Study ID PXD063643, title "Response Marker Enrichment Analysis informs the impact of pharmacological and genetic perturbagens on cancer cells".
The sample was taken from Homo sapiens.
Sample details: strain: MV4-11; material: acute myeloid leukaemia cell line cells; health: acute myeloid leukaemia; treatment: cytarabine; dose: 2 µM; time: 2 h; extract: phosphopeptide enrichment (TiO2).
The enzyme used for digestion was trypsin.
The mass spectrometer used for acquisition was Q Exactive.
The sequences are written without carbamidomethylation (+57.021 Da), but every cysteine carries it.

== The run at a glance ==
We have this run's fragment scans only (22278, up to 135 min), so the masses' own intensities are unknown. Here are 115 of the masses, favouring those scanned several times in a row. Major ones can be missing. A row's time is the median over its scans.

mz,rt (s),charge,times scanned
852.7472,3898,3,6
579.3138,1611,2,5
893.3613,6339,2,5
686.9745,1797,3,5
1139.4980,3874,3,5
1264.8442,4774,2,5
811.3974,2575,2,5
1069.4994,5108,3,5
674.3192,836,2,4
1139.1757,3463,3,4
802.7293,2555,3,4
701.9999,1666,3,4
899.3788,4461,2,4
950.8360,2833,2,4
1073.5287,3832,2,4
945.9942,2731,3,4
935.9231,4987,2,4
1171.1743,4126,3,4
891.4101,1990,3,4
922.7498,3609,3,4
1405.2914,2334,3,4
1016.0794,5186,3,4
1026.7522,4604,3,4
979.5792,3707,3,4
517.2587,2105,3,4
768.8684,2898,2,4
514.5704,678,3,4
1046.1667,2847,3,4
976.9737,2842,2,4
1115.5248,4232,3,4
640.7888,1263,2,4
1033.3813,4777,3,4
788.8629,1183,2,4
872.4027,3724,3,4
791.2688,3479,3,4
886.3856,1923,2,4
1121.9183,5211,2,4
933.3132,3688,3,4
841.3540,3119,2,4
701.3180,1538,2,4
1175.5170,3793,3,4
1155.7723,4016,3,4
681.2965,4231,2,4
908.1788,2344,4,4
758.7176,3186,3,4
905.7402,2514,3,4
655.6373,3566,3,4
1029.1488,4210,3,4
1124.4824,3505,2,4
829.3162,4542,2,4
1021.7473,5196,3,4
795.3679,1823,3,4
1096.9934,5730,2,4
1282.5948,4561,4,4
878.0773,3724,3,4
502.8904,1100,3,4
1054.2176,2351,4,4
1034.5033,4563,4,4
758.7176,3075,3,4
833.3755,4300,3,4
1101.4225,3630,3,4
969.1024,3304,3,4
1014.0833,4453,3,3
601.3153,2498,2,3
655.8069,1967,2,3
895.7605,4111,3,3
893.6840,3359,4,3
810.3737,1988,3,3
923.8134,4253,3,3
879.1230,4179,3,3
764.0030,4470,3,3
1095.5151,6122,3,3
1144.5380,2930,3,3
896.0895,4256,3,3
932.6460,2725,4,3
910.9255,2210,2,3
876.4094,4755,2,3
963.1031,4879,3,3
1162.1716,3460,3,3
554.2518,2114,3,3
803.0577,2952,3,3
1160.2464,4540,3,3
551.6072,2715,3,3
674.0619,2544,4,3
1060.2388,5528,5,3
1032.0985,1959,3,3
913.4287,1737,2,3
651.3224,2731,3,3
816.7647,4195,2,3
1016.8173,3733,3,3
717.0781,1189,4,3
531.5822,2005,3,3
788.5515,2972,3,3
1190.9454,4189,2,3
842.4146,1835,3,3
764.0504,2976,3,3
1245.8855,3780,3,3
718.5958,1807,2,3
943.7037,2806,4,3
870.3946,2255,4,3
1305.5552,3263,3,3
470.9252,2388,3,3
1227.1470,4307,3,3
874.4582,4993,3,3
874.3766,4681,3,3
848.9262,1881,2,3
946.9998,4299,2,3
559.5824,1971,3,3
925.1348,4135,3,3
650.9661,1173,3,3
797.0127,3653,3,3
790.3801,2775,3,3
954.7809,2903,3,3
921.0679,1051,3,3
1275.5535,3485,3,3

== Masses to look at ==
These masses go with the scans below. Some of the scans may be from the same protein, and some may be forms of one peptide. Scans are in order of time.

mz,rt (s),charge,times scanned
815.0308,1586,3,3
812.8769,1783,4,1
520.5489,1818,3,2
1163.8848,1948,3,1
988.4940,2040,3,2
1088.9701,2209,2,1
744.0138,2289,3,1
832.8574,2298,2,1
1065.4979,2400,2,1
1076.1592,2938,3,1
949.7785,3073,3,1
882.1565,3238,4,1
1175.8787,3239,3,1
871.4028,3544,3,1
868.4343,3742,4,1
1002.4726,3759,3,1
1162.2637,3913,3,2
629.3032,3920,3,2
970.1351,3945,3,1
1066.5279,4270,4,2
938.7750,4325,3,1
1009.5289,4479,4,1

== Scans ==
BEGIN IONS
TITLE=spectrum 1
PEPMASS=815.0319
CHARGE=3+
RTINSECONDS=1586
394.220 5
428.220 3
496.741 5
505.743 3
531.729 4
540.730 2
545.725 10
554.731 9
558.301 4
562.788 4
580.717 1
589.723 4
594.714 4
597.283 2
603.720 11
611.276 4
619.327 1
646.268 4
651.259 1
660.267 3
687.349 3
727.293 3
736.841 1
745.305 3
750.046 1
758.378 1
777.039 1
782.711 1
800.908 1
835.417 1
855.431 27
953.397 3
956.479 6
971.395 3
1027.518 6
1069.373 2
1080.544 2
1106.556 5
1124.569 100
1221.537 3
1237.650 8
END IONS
Matched peaks:
mz,ion
558.301,y5
758.378,y7 +AE
855.431,y8 +P
428.220,y8++
956.479,y9 +T
1027.518,y10 +A
1124.569,y11 +P
562.788,y11++
1237.650,y12 +L
619.327,y12++
800.908,y15++ +PEH
1069.373,b9
603.720,b10++ +H
660.267,b11++ +L
1106.556,y11-H2O
835.417,y16-H3PO4++
394.220,b4-H3PO4
745.305,b7-H3PO4
971.395,b9-H3PO4
554.731,b10-H3PO4++
594.714,b10-H2O++
1221.537,b11-H3PO4
611.276,b11-H3PO4++
651.259,b11-H2O++
Peptide candidates:
1) RPAS[Phospho]PSS[Phospho]PEHLPATPAESPAQR, probable
2) RPASPS[Phospho]S[Phospho]PEHLPATPAESPAQR, outside chance
Same sequence; the site is what is uncertain.
Protein: Sin3 histone deacetylase corepressor complex component SDS3 (SUDS3, Q9H7L9)

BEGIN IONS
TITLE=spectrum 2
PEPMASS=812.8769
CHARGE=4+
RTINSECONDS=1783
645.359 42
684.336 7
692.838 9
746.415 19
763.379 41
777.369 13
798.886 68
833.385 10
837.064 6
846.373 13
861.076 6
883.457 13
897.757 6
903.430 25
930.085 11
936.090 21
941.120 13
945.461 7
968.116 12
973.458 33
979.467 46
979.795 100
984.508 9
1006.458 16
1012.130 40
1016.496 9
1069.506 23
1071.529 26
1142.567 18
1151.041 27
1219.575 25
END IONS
Matched peaks:
mz,ion
645.359,y6
746.415,y7 +T
883.457,y8 +H
984.508,y9 +T
1071.529,y10 +S
1142.567,y11 +A
692.838,y13++ +QN
798.886,y15++ +PD
936.090,y27+++
1012.130,y29+++ +DL
684.336,y13-NH3++
833.385,y16-H3PO4++
1069.506,y21-H3PO4++
1151.041,y22-H3PO4++
1219.575,y23-H3PO4++
Peptide candidates:
1) TIDLGAAAHYTGDKAS[Phospho]PDQNASTHTPQSSVK, favoured
2) TIDLGAAAHYT[Phospho]GDKASPDQNASTHTPQSSVK, outside chance
Same sequence; the site is what is uncertain.
Protein: Clathrin interactor 1 (CLINT1, Q14677)

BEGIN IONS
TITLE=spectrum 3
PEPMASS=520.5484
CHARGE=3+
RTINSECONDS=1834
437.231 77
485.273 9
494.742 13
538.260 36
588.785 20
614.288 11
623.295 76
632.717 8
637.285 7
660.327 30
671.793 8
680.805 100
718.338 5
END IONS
Matched peaks:
mz,ion
660.327,y5
437.231,y7++ +GR
494.742,y8++ +D
538.260,y9++ +S
588.785,y10++ +T
623.295,y11-H3PO4++
680.805,y12-H3PO4++
Peptide candidates:
1) TDS[Phospho]TSDGRPAWMR, probable
Protein: Cytoplasmic dynein 1 heavy chain 1 (DYNC1H1, Q14204)

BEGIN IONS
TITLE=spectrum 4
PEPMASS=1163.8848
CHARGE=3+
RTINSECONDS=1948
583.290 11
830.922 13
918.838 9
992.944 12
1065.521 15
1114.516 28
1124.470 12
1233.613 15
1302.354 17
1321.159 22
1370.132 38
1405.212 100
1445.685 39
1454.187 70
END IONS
Matched peaks:
mz,ion
1233.613,y13
1445.685,y15 +PD
1114.516,y22++
1370.132,y27++
1454.187,y29++ +PA
583.290,b6
1065.521,y22-H3PO4++
1321.159,y27-H3PO4++
1405.212,y29-H3PO4++
Peptide candidates:
1) TGQPAQPAPSAQQPPRPPAS[Phospho]PDEPSVAASSVGSSR, uncertain
Protein: Microtubule cross-linking factor 2 (MTCL2, O94964), if the peptide is right

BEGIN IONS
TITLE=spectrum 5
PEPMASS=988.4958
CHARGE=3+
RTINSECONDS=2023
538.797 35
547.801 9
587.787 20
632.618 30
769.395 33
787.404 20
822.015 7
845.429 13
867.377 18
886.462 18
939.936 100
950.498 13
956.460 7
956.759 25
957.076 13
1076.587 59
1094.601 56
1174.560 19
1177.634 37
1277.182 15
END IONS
Matched peaks:
mz,ion
787.404,y7
1094.601,y10 +PPL
547.801,y10++
1076.587,b10
538.797,b10++
1177.634,b11 +T
769.395,y7-H2O
886.462,b17-H3PO4++
Peptide candidates:
1) VSKPSQLQAHTPASQQT[Phospho]PPLPPYASPR, uncertain
2) VSKPSQLQAHTPAS[Phospho]QQTPPLPPYASPR, outside chance
Same sequence; the site is what is uncertain.
Protein: Paired amphipathic helix protein Sin3a (SIN3A, Q96ST3), if the peptide is right

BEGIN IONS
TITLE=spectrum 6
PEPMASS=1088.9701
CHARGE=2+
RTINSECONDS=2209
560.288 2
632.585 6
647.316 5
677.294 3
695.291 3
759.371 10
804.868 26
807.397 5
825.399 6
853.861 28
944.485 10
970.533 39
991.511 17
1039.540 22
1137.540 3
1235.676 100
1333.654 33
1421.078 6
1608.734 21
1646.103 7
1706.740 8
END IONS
Matched peaks:
mz,ion
560.288,y5
647.316,y6 +S
944.485,y9 +PSL
1706.740,y16
853.861,y16++
1608.734,y16-H3PO4
804.868,y16-H3PO4++
Peptide candidates:
1) DGGGLAPPPGSCS[Phospho]PSLSPSSNR, uncertain
2) DGGGLAPPPGS[Phospho]CSPSLSPSSNR, outside chance
Same sequence; the site is what is uncertain.
Protein: Retinoic acid receptor alpha (RARA, P10276), if the peptide is right

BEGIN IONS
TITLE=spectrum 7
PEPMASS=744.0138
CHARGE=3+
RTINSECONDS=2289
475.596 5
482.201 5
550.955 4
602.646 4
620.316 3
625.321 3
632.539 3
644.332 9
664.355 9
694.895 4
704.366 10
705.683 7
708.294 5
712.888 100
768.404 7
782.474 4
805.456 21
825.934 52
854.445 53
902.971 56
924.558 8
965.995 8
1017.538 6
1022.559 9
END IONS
Matched peaks:
mz,ion
805.456,y7
1017.538,y9 +PD
664.355,y12++ +PGR
712.888,y13++ +P
825.934,y15++ +PE
854.445,y16++ +G
902.971,y17++ +P
704.366,y13-NH3++
768.404,y14-H2O++
965.995,y19-H3PO4++
482.201,b7-H3PO4
708.294,b9-H3PO4
620.316,PPGRPD internal
Peptide candidates:
1) GGSGS[Phospho]PGPEPPGRPDGPSLLYR, probable
Protein: Hypermethylated in cancer 1 protein (HIC1, Q14526)

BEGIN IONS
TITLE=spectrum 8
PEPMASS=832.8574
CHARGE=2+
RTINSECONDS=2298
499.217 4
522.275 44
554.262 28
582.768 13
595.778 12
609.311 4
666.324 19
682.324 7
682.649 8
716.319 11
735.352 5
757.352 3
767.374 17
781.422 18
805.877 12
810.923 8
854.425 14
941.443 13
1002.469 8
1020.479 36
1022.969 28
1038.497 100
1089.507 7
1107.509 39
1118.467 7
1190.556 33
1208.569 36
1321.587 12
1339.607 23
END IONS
Matched peaks:
mz,ion
522.275,y4
609.311,y5 +S
666.324,y6 +G
767.374,y7 +T
941.443,y9 +SS
1038.497,y10 +P
1020.479,y10-H2O
1107.509,y11-H3PO4
554.262,y11-H3PO4++
1208.569,y12-H3PO4
1339.607,y13-H3PO4
Peptide candidates:
1) VQMTS[Phospho]PSSTGSPMFK, secure
Protein: Nuclear pore complex protein Nup153 (NUP153, P49790)

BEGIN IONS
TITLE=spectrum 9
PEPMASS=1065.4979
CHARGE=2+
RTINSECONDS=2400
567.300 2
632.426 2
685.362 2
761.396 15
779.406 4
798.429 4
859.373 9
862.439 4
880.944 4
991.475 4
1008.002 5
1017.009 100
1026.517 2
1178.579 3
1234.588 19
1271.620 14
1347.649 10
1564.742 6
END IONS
Matched peaks:
mz,ion
859.373,y7
685.362,b7
798.429,b8 +I
1271.620,b12
567.300,y5-H3PO4
761.396,y7-H3PO4
862.439,y8-H3PO4
991.475,y9-H3PO4
1234.588,y11-H3PO4
1347.649,y12-H3PO4
880.944,b17-H3PO4++
Peptide candidates:
1) KGSPVSEIGWETPPPES[Phospho]PR, probable
Protein: Beta-1-syntrophin (SNTB1, Q13884)

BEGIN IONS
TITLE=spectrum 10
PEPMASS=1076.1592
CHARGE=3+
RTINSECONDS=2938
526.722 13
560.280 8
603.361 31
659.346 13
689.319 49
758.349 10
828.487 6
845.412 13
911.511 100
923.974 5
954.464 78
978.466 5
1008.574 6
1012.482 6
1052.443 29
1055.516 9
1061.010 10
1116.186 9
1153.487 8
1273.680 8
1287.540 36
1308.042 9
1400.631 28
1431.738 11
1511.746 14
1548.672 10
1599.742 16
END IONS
Matched peaks:
mz,ion
689.319,y7
1052.443,y10 +PVS[Phospho]
526.722,y10++
1153.487,y11 +T
603.361,b5
758.349,y8-H3PO4
954.464,y10-H3PO4
1055.516,y11-H3PO4
1599.742,y16-H3PO4
911.511,b8-H3PO4
1008.574,b9-H3PO4
1511.746,b13-H2O
Peptide candidates:
1) FSVIRPQT[Phospho]PPPQTPSSCLTPVS[Phospho]PGTSDGR, favoured
2) FSVIRPQTPPPQT[Phospho]PSSCLTPVS[Phospho]PGTSDGR, outside chance
Same sequence; the site is what is uncertain.
Protein: Structure-specific endonuclease subunit SLX4 (SLX4, Q8IY92)

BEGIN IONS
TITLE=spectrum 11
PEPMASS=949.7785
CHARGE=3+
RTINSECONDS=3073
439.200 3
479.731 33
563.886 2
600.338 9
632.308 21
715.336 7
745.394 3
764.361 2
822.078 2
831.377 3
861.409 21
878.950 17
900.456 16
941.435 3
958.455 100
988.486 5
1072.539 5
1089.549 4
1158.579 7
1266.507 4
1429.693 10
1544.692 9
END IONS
Matched peaks:
mz,ion
764.361,y6
861.409,y7 +P
958.455,y8 +P
479.731,y8++
1158.579,y10 +SL
900.456,y16++
941.435,y8-NH3
632.308,b12-H3PO4++
Peptide candidates:
1) LSYPPHSVS[Phospho]PTDINTSLPPMSSFHR, uncertain
2) LS[Phospho]YPPHSVSPTDINTSLPPMSSFHR, outside chance
3) LSYPPHS[Phospho]VSPTDINTSLPPMSSFHR, outside chance
Same sequence; the site is what is uncertain.
Protein: Transcription factor 12 (TCF12, Q99081)

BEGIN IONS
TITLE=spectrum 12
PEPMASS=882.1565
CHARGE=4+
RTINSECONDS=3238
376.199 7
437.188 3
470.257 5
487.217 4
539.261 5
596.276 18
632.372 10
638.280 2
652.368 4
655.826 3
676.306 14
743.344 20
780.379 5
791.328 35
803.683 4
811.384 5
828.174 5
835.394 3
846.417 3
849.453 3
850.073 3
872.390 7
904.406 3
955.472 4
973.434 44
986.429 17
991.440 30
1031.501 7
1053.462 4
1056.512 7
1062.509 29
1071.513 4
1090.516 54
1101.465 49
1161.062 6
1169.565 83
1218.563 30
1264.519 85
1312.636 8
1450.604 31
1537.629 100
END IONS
Matched peaks:
mz,ion
470.257,y4
1053.462,y9
1218.563,y21++
676.306,b5
791.328,b6 +D
904.406,b7 +I
991.440,b8 +S
1090.516,b9 +V
652.368,y6-H3PO4
955.472,y9-H3PO4
1312.636,y12-H3PO4
1071.513,y19-H3PO4++
973.434,b8-H2O
487.217,b8-H2O++
1169.565,b10-H2O
Peptide candidates:
1) REDFQDISVPVQEDELSKVEESSEIS[Phospho]PEPK, probable
Protein: Ubiquitin carboxyl-terminal hydrolase 1 (USP1, O94782)

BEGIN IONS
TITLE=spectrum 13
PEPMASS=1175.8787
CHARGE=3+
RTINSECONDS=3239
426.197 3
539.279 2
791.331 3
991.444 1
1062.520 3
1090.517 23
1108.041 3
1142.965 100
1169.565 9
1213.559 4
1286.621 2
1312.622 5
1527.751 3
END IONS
The same neutral mass as scan 12, at another charge and at about the same time. Recurring here: that scan's b6, b8 and b9.
Matched peaks:
mz,ion
791.331,b6
991.444,b8 +IS
1090.517,b9 +V
1286.621,b11 +PV
1108.041,b19++
539.279,y5-H3PO4
1213.559,y11-H3PO4
1312.622,y12-H3PO4
1527.751,y14-H3PO4
1169.565,b10-H2O
1062.520,a9
Peptide candidates:
1) REDFQDISVPVQEDELSKVEESSEIS[Phospho]PEPK, favoured
2) REDFQDISVPVQEDELSKVEESS[Phospho]EISPEPK, outside chance
3) REDFQDISVPVQEDELSKVEES[Phospho]SEISPEPK, outside chance
Same sequence; the site is what is uncertain.
Protein: Ubiquitin carboxyl-terminal hydrolase 1 (USP1, O94782)

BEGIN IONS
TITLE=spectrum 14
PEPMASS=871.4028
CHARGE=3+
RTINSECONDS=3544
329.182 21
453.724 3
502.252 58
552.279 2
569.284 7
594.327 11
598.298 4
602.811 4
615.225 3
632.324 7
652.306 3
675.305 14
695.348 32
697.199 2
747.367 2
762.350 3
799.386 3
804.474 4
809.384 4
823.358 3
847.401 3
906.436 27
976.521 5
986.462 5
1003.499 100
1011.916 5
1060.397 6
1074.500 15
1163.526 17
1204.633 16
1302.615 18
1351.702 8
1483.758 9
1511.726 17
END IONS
Matched peaks:
mz,ion
598.298,y6
695.348,y7 +P
809.384,y8 +N
906.436,y9 +P
453.724,y9++
1003.499,y10 +P
502.252,y10++
1163.526,y11 +C
1074.500,b10
1302.615,b12 +ID
986.462,y10-NH3
594.327,b6-H3PO4
804.474,b8-H3PO4
976.521,b10-H3PO4
1204.633,b12-H3PO4
1351.702,b13-H3PO4
1511.726,b14-H3PO4
Peptide candidates:
1) SRPALS[Phospho]PLGDIDFCPPNPGPDGPR, favoured
2) S[Phospho]RPALSPLGDIDFCPPNPGPDGPR, outside chance
Same sequence; the site is what is uncertain.
Protein: Proline-rich protein 12 (PRR12, Q9ULL5)

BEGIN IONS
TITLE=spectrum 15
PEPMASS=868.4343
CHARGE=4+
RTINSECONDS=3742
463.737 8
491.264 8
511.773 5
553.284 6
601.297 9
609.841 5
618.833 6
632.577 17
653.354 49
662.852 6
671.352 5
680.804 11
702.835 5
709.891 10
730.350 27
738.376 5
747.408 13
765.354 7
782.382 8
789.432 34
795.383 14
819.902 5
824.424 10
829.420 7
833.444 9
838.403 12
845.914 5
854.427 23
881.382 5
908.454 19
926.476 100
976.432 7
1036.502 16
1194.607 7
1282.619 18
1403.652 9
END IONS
Matched peaks:
mz,ion
730.350,y6
829.420,y7 +V
926.476,y8 +P
463.737,y8++
1282.619,y11 +NNQ
854.427,y15++
908.454,y8-H2O
845.914,y15-NH3++
491.264,b5-H3PO4
511.773,b10-H3PO4++
618.833,b12-H3PO4++
702.835,b13-NH3++
747.408,b15-H3PO4++
838.403,b16-NH3++
833.444,b17-H3PO4++
Peptide candidates:
1) S[Phospho]PPVQPHTPVTISLGTAPSLQNNQPVEFNHAI, favoured
2) SPPVQPHT[Phospho]PVTISLGTAPSLQNNQPVEFNHAI, outside chance
Same sequence; the site is what is uncertain.
Protein: Paired amphipathic helix protein Sin3a (SIN3A, Q96ST3)

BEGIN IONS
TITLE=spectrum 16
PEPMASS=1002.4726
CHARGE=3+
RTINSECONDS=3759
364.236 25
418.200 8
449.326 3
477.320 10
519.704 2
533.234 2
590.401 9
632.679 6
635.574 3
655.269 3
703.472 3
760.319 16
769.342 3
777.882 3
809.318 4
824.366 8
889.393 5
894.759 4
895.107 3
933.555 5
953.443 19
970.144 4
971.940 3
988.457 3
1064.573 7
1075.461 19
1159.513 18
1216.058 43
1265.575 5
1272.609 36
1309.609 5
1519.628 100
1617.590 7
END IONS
Matched peaks:
mz,ion
418.200,y3 +ENR
533.234,y4 +D
889.393,y8
1075.461,y10 +GE
1617.590,y14
809.318,y14++
364.236,b3 +LLH
477.320,b4 +L
590.401,b5 +L
933.555,b8 +LDD
1064.573,b9 +M
1519.628,y14-H3PO4
760.319,y14-H3PO4++
824.366,y15-H3PO4++
1159.513,y21-H3PO4++
1216.058,y22-H3PO4++
1272.609,y23-H3PO4++
449.326,a4
Peptide candidates:
1) LLHLLLDDMPVKPYS[Phospho]DGEGGIEDENR, probable
Protein: Nuclear pore complex protein Nup205 (NUP205, Q92621)

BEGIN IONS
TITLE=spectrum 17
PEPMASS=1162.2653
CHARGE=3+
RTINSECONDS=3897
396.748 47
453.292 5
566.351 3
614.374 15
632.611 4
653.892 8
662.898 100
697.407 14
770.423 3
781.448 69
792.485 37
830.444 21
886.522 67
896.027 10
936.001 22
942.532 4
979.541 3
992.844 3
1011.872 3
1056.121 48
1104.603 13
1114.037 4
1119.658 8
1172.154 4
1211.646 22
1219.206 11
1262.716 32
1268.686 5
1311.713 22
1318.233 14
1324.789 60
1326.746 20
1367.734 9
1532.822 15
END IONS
Matched peaks:
mz,ion
792.485,y7
396.748,y7++
453.292,y8++ +I
614.374,y11++ +PPQ
1324.789,y12 +P
662.898,y12++
830.444,y15++ +PAS[Phospho]
1104.603,y20++
697.407,y13-H3PO4++
781.448,y15-H3PO4++
886.522,y17-H3PO4++
Peptide candidates:
1) ILEGPQQSLSGS[Phospho]PLQPIPAS[Phospho]PPPQIPPGLRPR, uncertain
2) ILEGPQQS[Phospho]LSGSPLQPIPAS[Phospho]PPPQIPPGLRPR, outside chance
3) ILEGPQQSLS[Phospho]GSPLQPIPAS[Phospho]PPPQIPPGLRPR, outside chance
Same sequence; the site is what is uncertain.
Protein: DNA-directed RNA polymerase I subunit RPA34 (POLR1G, O15446)

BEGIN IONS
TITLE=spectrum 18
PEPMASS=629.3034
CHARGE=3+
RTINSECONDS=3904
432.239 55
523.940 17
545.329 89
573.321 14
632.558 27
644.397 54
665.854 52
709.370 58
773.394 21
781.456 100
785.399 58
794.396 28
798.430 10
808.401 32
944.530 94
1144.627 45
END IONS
Matched peaks:
mz,ion
545.329,y5
644.397,y6 +V
781.456,y7 +H
1144.627,y10 +SLY
665.854,y12++ +GE
709.370,y13++ +S
794.396,y15-H3PO4++
Peptide candidates:
1) SLS[Phospho]TSGESLYHVLGLDK, favoured
2) S[Phospho]LSTSGESLYHVLGLDK, outside chance
3) SLST[Phospho]SGESLYHVLGLDK, outside chance
Same sequence; the site is what is uncertain.
Protein: DnaJ homolog subfamily C member 5 (DNAJC5, Q9H3Z4)

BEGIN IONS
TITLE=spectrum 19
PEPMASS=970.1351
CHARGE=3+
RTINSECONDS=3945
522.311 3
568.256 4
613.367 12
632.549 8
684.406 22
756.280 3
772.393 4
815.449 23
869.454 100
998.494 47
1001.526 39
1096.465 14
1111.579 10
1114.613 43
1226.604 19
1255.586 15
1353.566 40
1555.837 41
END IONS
Matched peaks:
mz,ion
613.367,y5
684.406,y6 +A
815.449,y7 +M
1001.526,y8 +W
1114.613,y9 +L
1555.837,y14
1096.465,b9
1353.566,b11 +EQ
998.494,b9-H3PO4
1255.586,b11-H3PO4
Peptide candidates:
1) SRWSGS[Phospho]QQVEQPTGSVLWMAPEVIR, outside chance
2) SRWS[Phospho]GSQQVEQPTGSVLWMAPEVIR, outside chance
3) S[Phospho]RWSGSQQVEQPTGSVLWMAPEVIR, outside chance
Same sequence; the site is what is uncertain.
Protein: RAF proto-oncogene serine/threonine-protein kinase (RAF1, P04049)

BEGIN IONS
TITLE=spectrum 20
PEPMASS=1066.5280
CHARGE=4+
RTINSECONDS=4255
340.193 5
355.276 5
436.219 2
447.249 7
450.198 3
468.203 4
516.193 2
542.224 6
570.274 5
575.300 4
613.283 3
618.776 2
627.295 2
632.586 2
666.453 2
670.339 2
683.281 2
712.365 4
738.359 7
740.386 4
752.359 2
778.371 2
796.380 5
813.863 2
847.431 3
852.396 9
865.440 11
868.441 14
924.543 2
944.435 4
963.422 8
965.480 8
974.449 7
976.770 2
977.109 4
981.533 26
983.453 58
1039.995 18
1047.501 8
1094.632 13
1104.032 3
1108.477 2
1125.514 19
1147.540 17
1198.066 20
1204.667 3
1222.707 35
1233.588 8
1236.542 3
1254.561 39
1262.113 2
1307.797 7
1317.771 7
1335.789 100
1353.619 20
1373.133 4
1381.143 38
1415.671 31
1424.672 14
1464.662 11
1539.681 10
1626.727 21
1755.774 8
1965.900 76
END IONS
Matched peaks:
mz,ion
575.300,y4
738.359,y5 +Y
852.396,y6 +N
965.480,y7 +L
1125.514,y8 +C
1254.561,y9 +E
1353.619,y10 +V
1424.672,y11 +A
1539.681,y12 +D
1626.727,y13 +S
813.863,y13++
1755.774,y14 +E
1965.900,y16 +PL
983.453,y16++
1039.995,y17++ +L
1104.032,y18++ +Q
1147.540,y19++ +S
1198.066,y20++ +T
1233.588,y21++ +A
944.435,y24+++ +S[Phospho]PT
1464.662,y25++ +P
976.770,y25+++
355.276,b3 +KII
666.453,b6 +PTL
924.543,b8 +EE
1094.632,b10 +GL
1222.707,b11 +Q
1335.789,b12 +L
1108.477,y8-NH3
1236.542,y9-H2O
618.776,y9-H2O++
974.449,y16-H2O++
1415.671,y25-H3PO4++
1317.771,b12-H2O
1307.797,a12
570.274,PTLEE internal
613.283,PLESDA internal
627.295,PTLEEG internal
977.109,y25+++ isotope
Peptide candidates:
1) KIIPTLEEGLQLPS[Phospho]PTATSQLPLESDAVECLNYQHYK, probable
2) KIIPTLEEGLQLPSPT[Phospho]ATSQLPLESDAVECLNYQHYK, outside chance
Same sequence; the site is what is uncertain.
Protein: Heterogeneous nuclear ribonucleoprotein K (HNRNPK, P61978)

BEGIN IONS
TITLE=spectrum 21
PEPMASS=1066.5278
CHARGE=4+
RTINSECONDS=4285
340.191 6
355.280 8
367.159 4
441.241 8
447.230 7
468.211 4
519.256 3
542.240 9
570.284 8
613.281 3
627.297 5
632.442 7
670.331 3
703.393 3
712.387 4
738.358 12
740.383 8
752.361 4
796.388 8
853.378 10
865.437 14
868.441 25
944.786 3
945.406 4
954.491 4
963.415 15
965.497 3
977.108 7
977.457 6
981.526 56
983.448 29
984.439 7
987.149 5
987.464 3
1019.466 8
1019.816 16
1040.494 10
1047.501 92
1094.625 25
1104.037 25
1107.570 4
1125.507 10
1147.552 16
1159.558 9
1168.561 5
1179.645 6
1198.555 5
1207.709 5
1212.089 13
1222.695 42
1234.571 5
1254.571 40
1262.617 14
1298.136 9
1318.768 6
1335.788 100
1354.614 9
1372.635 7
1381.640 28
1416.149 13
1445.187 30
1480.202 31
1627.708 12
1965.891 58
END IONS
The same precursor as scan 20. Recurring here: that scan's y5, y7, y8, y9, y16, y16++, y18++ and y19++.
Matched peaks:
mz,ion
447.230,y3 +HYK
738.358,y5 +YQ
965.497,y7 +LN
1125.507,y8 +C
1254.571,y9 +E
1965.891,y16
983.448,y16++
1104.037,y18++ +QL
1147.552,y19++ +S
1416.149,y24++
1094.625,b10
1222.695,b11 +Q
1335.788,b12 +L
1318.768,b12-NH3
519.256,LNYQ internal
613.281,PLESDA internal
627.297,PTLEEG internal
Peptide candidates:
1) KIIPTLEEGLQLPS[Phospho]PTATSQLPLESDAVECLNYQHYK, uncertain
2) KIIPTLEEGLQLPSPT[Phospho]ATSQLPLESDAVECLNYQHYK, outside chance
3) KIIPTLEEGLQLPSPTAT[Phospho]SQLPLESDAVECLNYQHYK, outside chance
4) KIIPTLEEGLQLPSPTATS[Phospho]QLPLESDAVECLNYQHYK, outside chance
Same sequence; the site is what is uncertain.
Protein: Heterogeneous nuclear ribonucleoprotein K (HNRNPK, P61978)

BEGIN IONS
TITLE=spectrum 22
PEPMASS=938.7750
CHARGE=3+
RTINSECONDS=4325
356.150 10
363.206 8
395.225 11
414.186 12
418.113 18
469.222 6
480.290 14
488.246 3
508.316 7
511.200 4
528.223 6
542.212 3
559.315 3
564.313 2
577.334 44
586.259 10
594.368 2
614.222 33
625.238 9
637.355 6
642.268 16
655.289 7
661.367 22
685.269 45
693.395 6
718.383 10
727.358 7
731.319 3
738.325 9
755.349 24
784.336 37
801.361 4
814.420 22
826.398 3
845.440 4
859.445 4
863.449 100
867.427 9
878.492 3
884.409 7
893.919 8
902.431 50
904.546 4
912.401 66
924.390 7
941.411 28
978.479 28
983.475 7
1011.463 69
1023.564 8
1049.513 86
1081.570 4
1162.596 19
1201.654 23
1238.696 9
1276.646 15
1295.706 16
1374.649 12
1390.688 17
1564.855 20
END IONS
Matched peaks:
mz,ion
395.225,y3 +FTK
508.316,y4 +L
637.355,y5 +E
863.449,y7 +PE
978.479,y8 +D
1049.513,y9 +A
1162.596,y10 +I
1276.646,y11 +N
1390.688,y12 +N
902.431,y16++
418.113,b3 +[Acetyl]-AHS[Phospho]
614.222,b5 +PV
685.269,b6 +A
784.336,b7 +V
912.401,b8 +Q
1011.463,b9 +V
845.440,y7-H2O
893.919,y16-NH3++
814.420,b8-H3PO4
983.475,a9
528.223,PGMQN internal
642.268,PGMQNN internal
Peptide candidates:
1) [Acetyl]-AHS[Phospho]PVAVQVPGMQNNIADPEELFTK, secure
Protein: Serine/threonine-protein kinase 26 (STK26, Q9P289)

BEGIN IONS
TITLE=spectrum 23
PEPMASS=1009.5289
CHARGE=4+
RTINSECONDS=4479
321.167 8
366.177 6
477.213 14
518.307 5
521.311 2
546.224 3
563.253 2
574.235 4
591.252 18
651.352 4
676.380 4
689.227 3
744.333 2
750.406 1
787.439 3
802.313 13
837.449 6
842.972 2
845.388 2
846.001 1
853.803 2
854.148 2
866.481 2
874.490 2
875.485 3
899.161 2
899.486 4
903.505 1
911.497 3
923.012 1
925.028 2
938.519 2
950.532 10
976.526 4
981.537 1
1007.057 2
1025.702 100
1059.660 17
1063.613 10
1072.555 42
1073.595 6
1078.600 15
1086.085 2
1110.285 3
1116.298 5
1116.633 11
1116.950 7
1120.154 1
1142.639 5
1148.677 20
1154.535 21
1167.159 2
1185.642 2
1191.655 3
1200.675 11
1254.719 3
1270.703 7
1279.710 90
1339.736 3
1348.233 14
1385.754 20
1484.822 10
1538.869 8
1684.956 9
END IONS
Matched peaks:
mz,ion
651.352,y5
750.406,y6 +V
837.449,y7 +S
950.532,y8 +L
1063.613,y9 +I
1200.675,y10 +H
1385.754,y12 +GQ
1484.822,y13 +V
1684.956,y15 +SL
842.972,y15++
911.497,y16++ +H
1116.633,y20++
1167.159,y21++ +T
1279.710,y23++ +PQ
1348.233,y24++ +H
899.161,y24+++
1078.600,y30+++
1116.298,y31+++ +L
689.227,b6
802.313,b7 +L
1270.703,y23-H2O++
1339.736,y24-NH3++
477.213,b5-H3PO4
591.252,b6-H3PO4
518.307,PGLLH internal
Peptide candidates:
1) [Gln->pyro-Glu]-QAS[Phospho]PQNLGTPGLLHPQTSPLLHSLVGQHILSVQQFTK, probable
Protein: Multifunctional protein CAD (CAD, P27708)

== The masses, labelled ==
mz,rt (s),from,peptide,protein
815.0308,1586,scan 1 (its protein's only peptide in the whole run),RPAS[Phospho]PSS[Phospho]PEHLPATPAESPAQR (site uncertain),SUDS3 (rests on one peptide)
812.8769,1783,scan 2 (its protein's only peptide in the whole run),TIDLGAAAHYTGDKAS[Phospho]PDQNASTHTPQSSVK (site uncertain),CLINT1 (rests on one peptide)
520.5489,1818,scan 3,TDS[Phospho]TSDGRPAWMR,DYNC1H1
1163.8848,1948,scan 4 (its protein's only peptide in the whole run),TGQPAQPAPSAQQPPRPPAS[Phospho]PDEPSVAASSVGSSR (uncertain),"MTCL2, if the peptide is right (rests on one peptide)"
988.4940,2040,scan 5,VSKPSQLQAHTPASQQT[Phospho]PPLPPYASPR (only a guess),"SIN3A, if the peptide is right"
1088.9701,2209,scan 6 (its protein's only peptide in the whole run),DGGGLAPPPGSCS[Phospho]PSLSPSSNR (uncertain),"RARA, if the peptide is right (rests on one peptide)"
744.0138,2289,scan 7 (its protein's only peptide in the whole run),GGSGS[Phospho]PGPEPPGRPDGPSLLYR,HIC1 (rests on one peptide)
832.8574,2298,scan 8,VQMTS[Phospho]PSSTGSPMFK,NUP153
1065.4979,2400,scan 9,KGSPVSEIGWETPPPES[Phospho]PR,SNTB1
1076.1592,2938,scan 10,FSVIRPQT[Phospho]PPPQTPSSCLTPVS[Phospho]PGTSDGR (site uncertain),SLX4
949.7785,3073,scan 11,LSYPPHSVS[Phospho]PTDINTSLPPMSSFHR (site uncertain),TCF12
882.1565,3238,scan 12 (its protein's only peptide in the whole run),REDFQDISVPVQEDELSKVEESSEIS[Phospho]PEPK,USP1 (rests on one peptide)
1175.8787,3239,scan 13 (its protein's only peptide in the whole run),REDFQDISVPVQEDELSKVEESSEIS[Phospho]PEPK (site uncertain),USP1 (rests on one peptide)
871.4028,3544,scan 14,SRPALS[Phospho]PLGDIDFCPPNPGPDGPR (site uncertain),PRR12
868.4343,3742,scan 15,S[Phospho]PPVQPHTPVTISLGTAPSLQNNQPVEFNHAI (site uncertain),SIN3A
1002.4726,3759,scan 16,LLHLLLDDMPVKPYS[Phospho]DGEGGIEDENR,NUP205
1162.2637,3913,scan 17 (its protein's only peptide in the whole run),ILEGPQQSLSGS[Phospho]PLQPIPAS[Phospho]PPPQIPPGLRPR (site uncertain),POLR1G (rests on one peptide)
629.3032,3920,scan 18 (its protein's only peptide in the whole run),SLS[Phospho]TSGESLYHVLGLDK (site uncertain),DNAJC5 (rests on one peptide)
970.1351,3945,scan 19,SRWSGS[Phospho]QQVEQPTGSVLWMAPEVIR (site uncertain),RAF1
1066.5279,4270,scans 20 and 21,KIIPTLEEGLQLPS[Phospho]PTATSQLPLESDAVECLNYQHYK (site uncertain),HNRNPK
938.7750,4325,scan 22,[Acetyl]-AHS[Phospho]PVAVQVPGMQNNIADPEELFTK,STK26
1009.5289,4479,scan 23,[Gln->pyro-Glu]-QAS[Phospho]PQNLGTPGLLHPQTSPLLHSLVGQHILSVQQFTK,CAD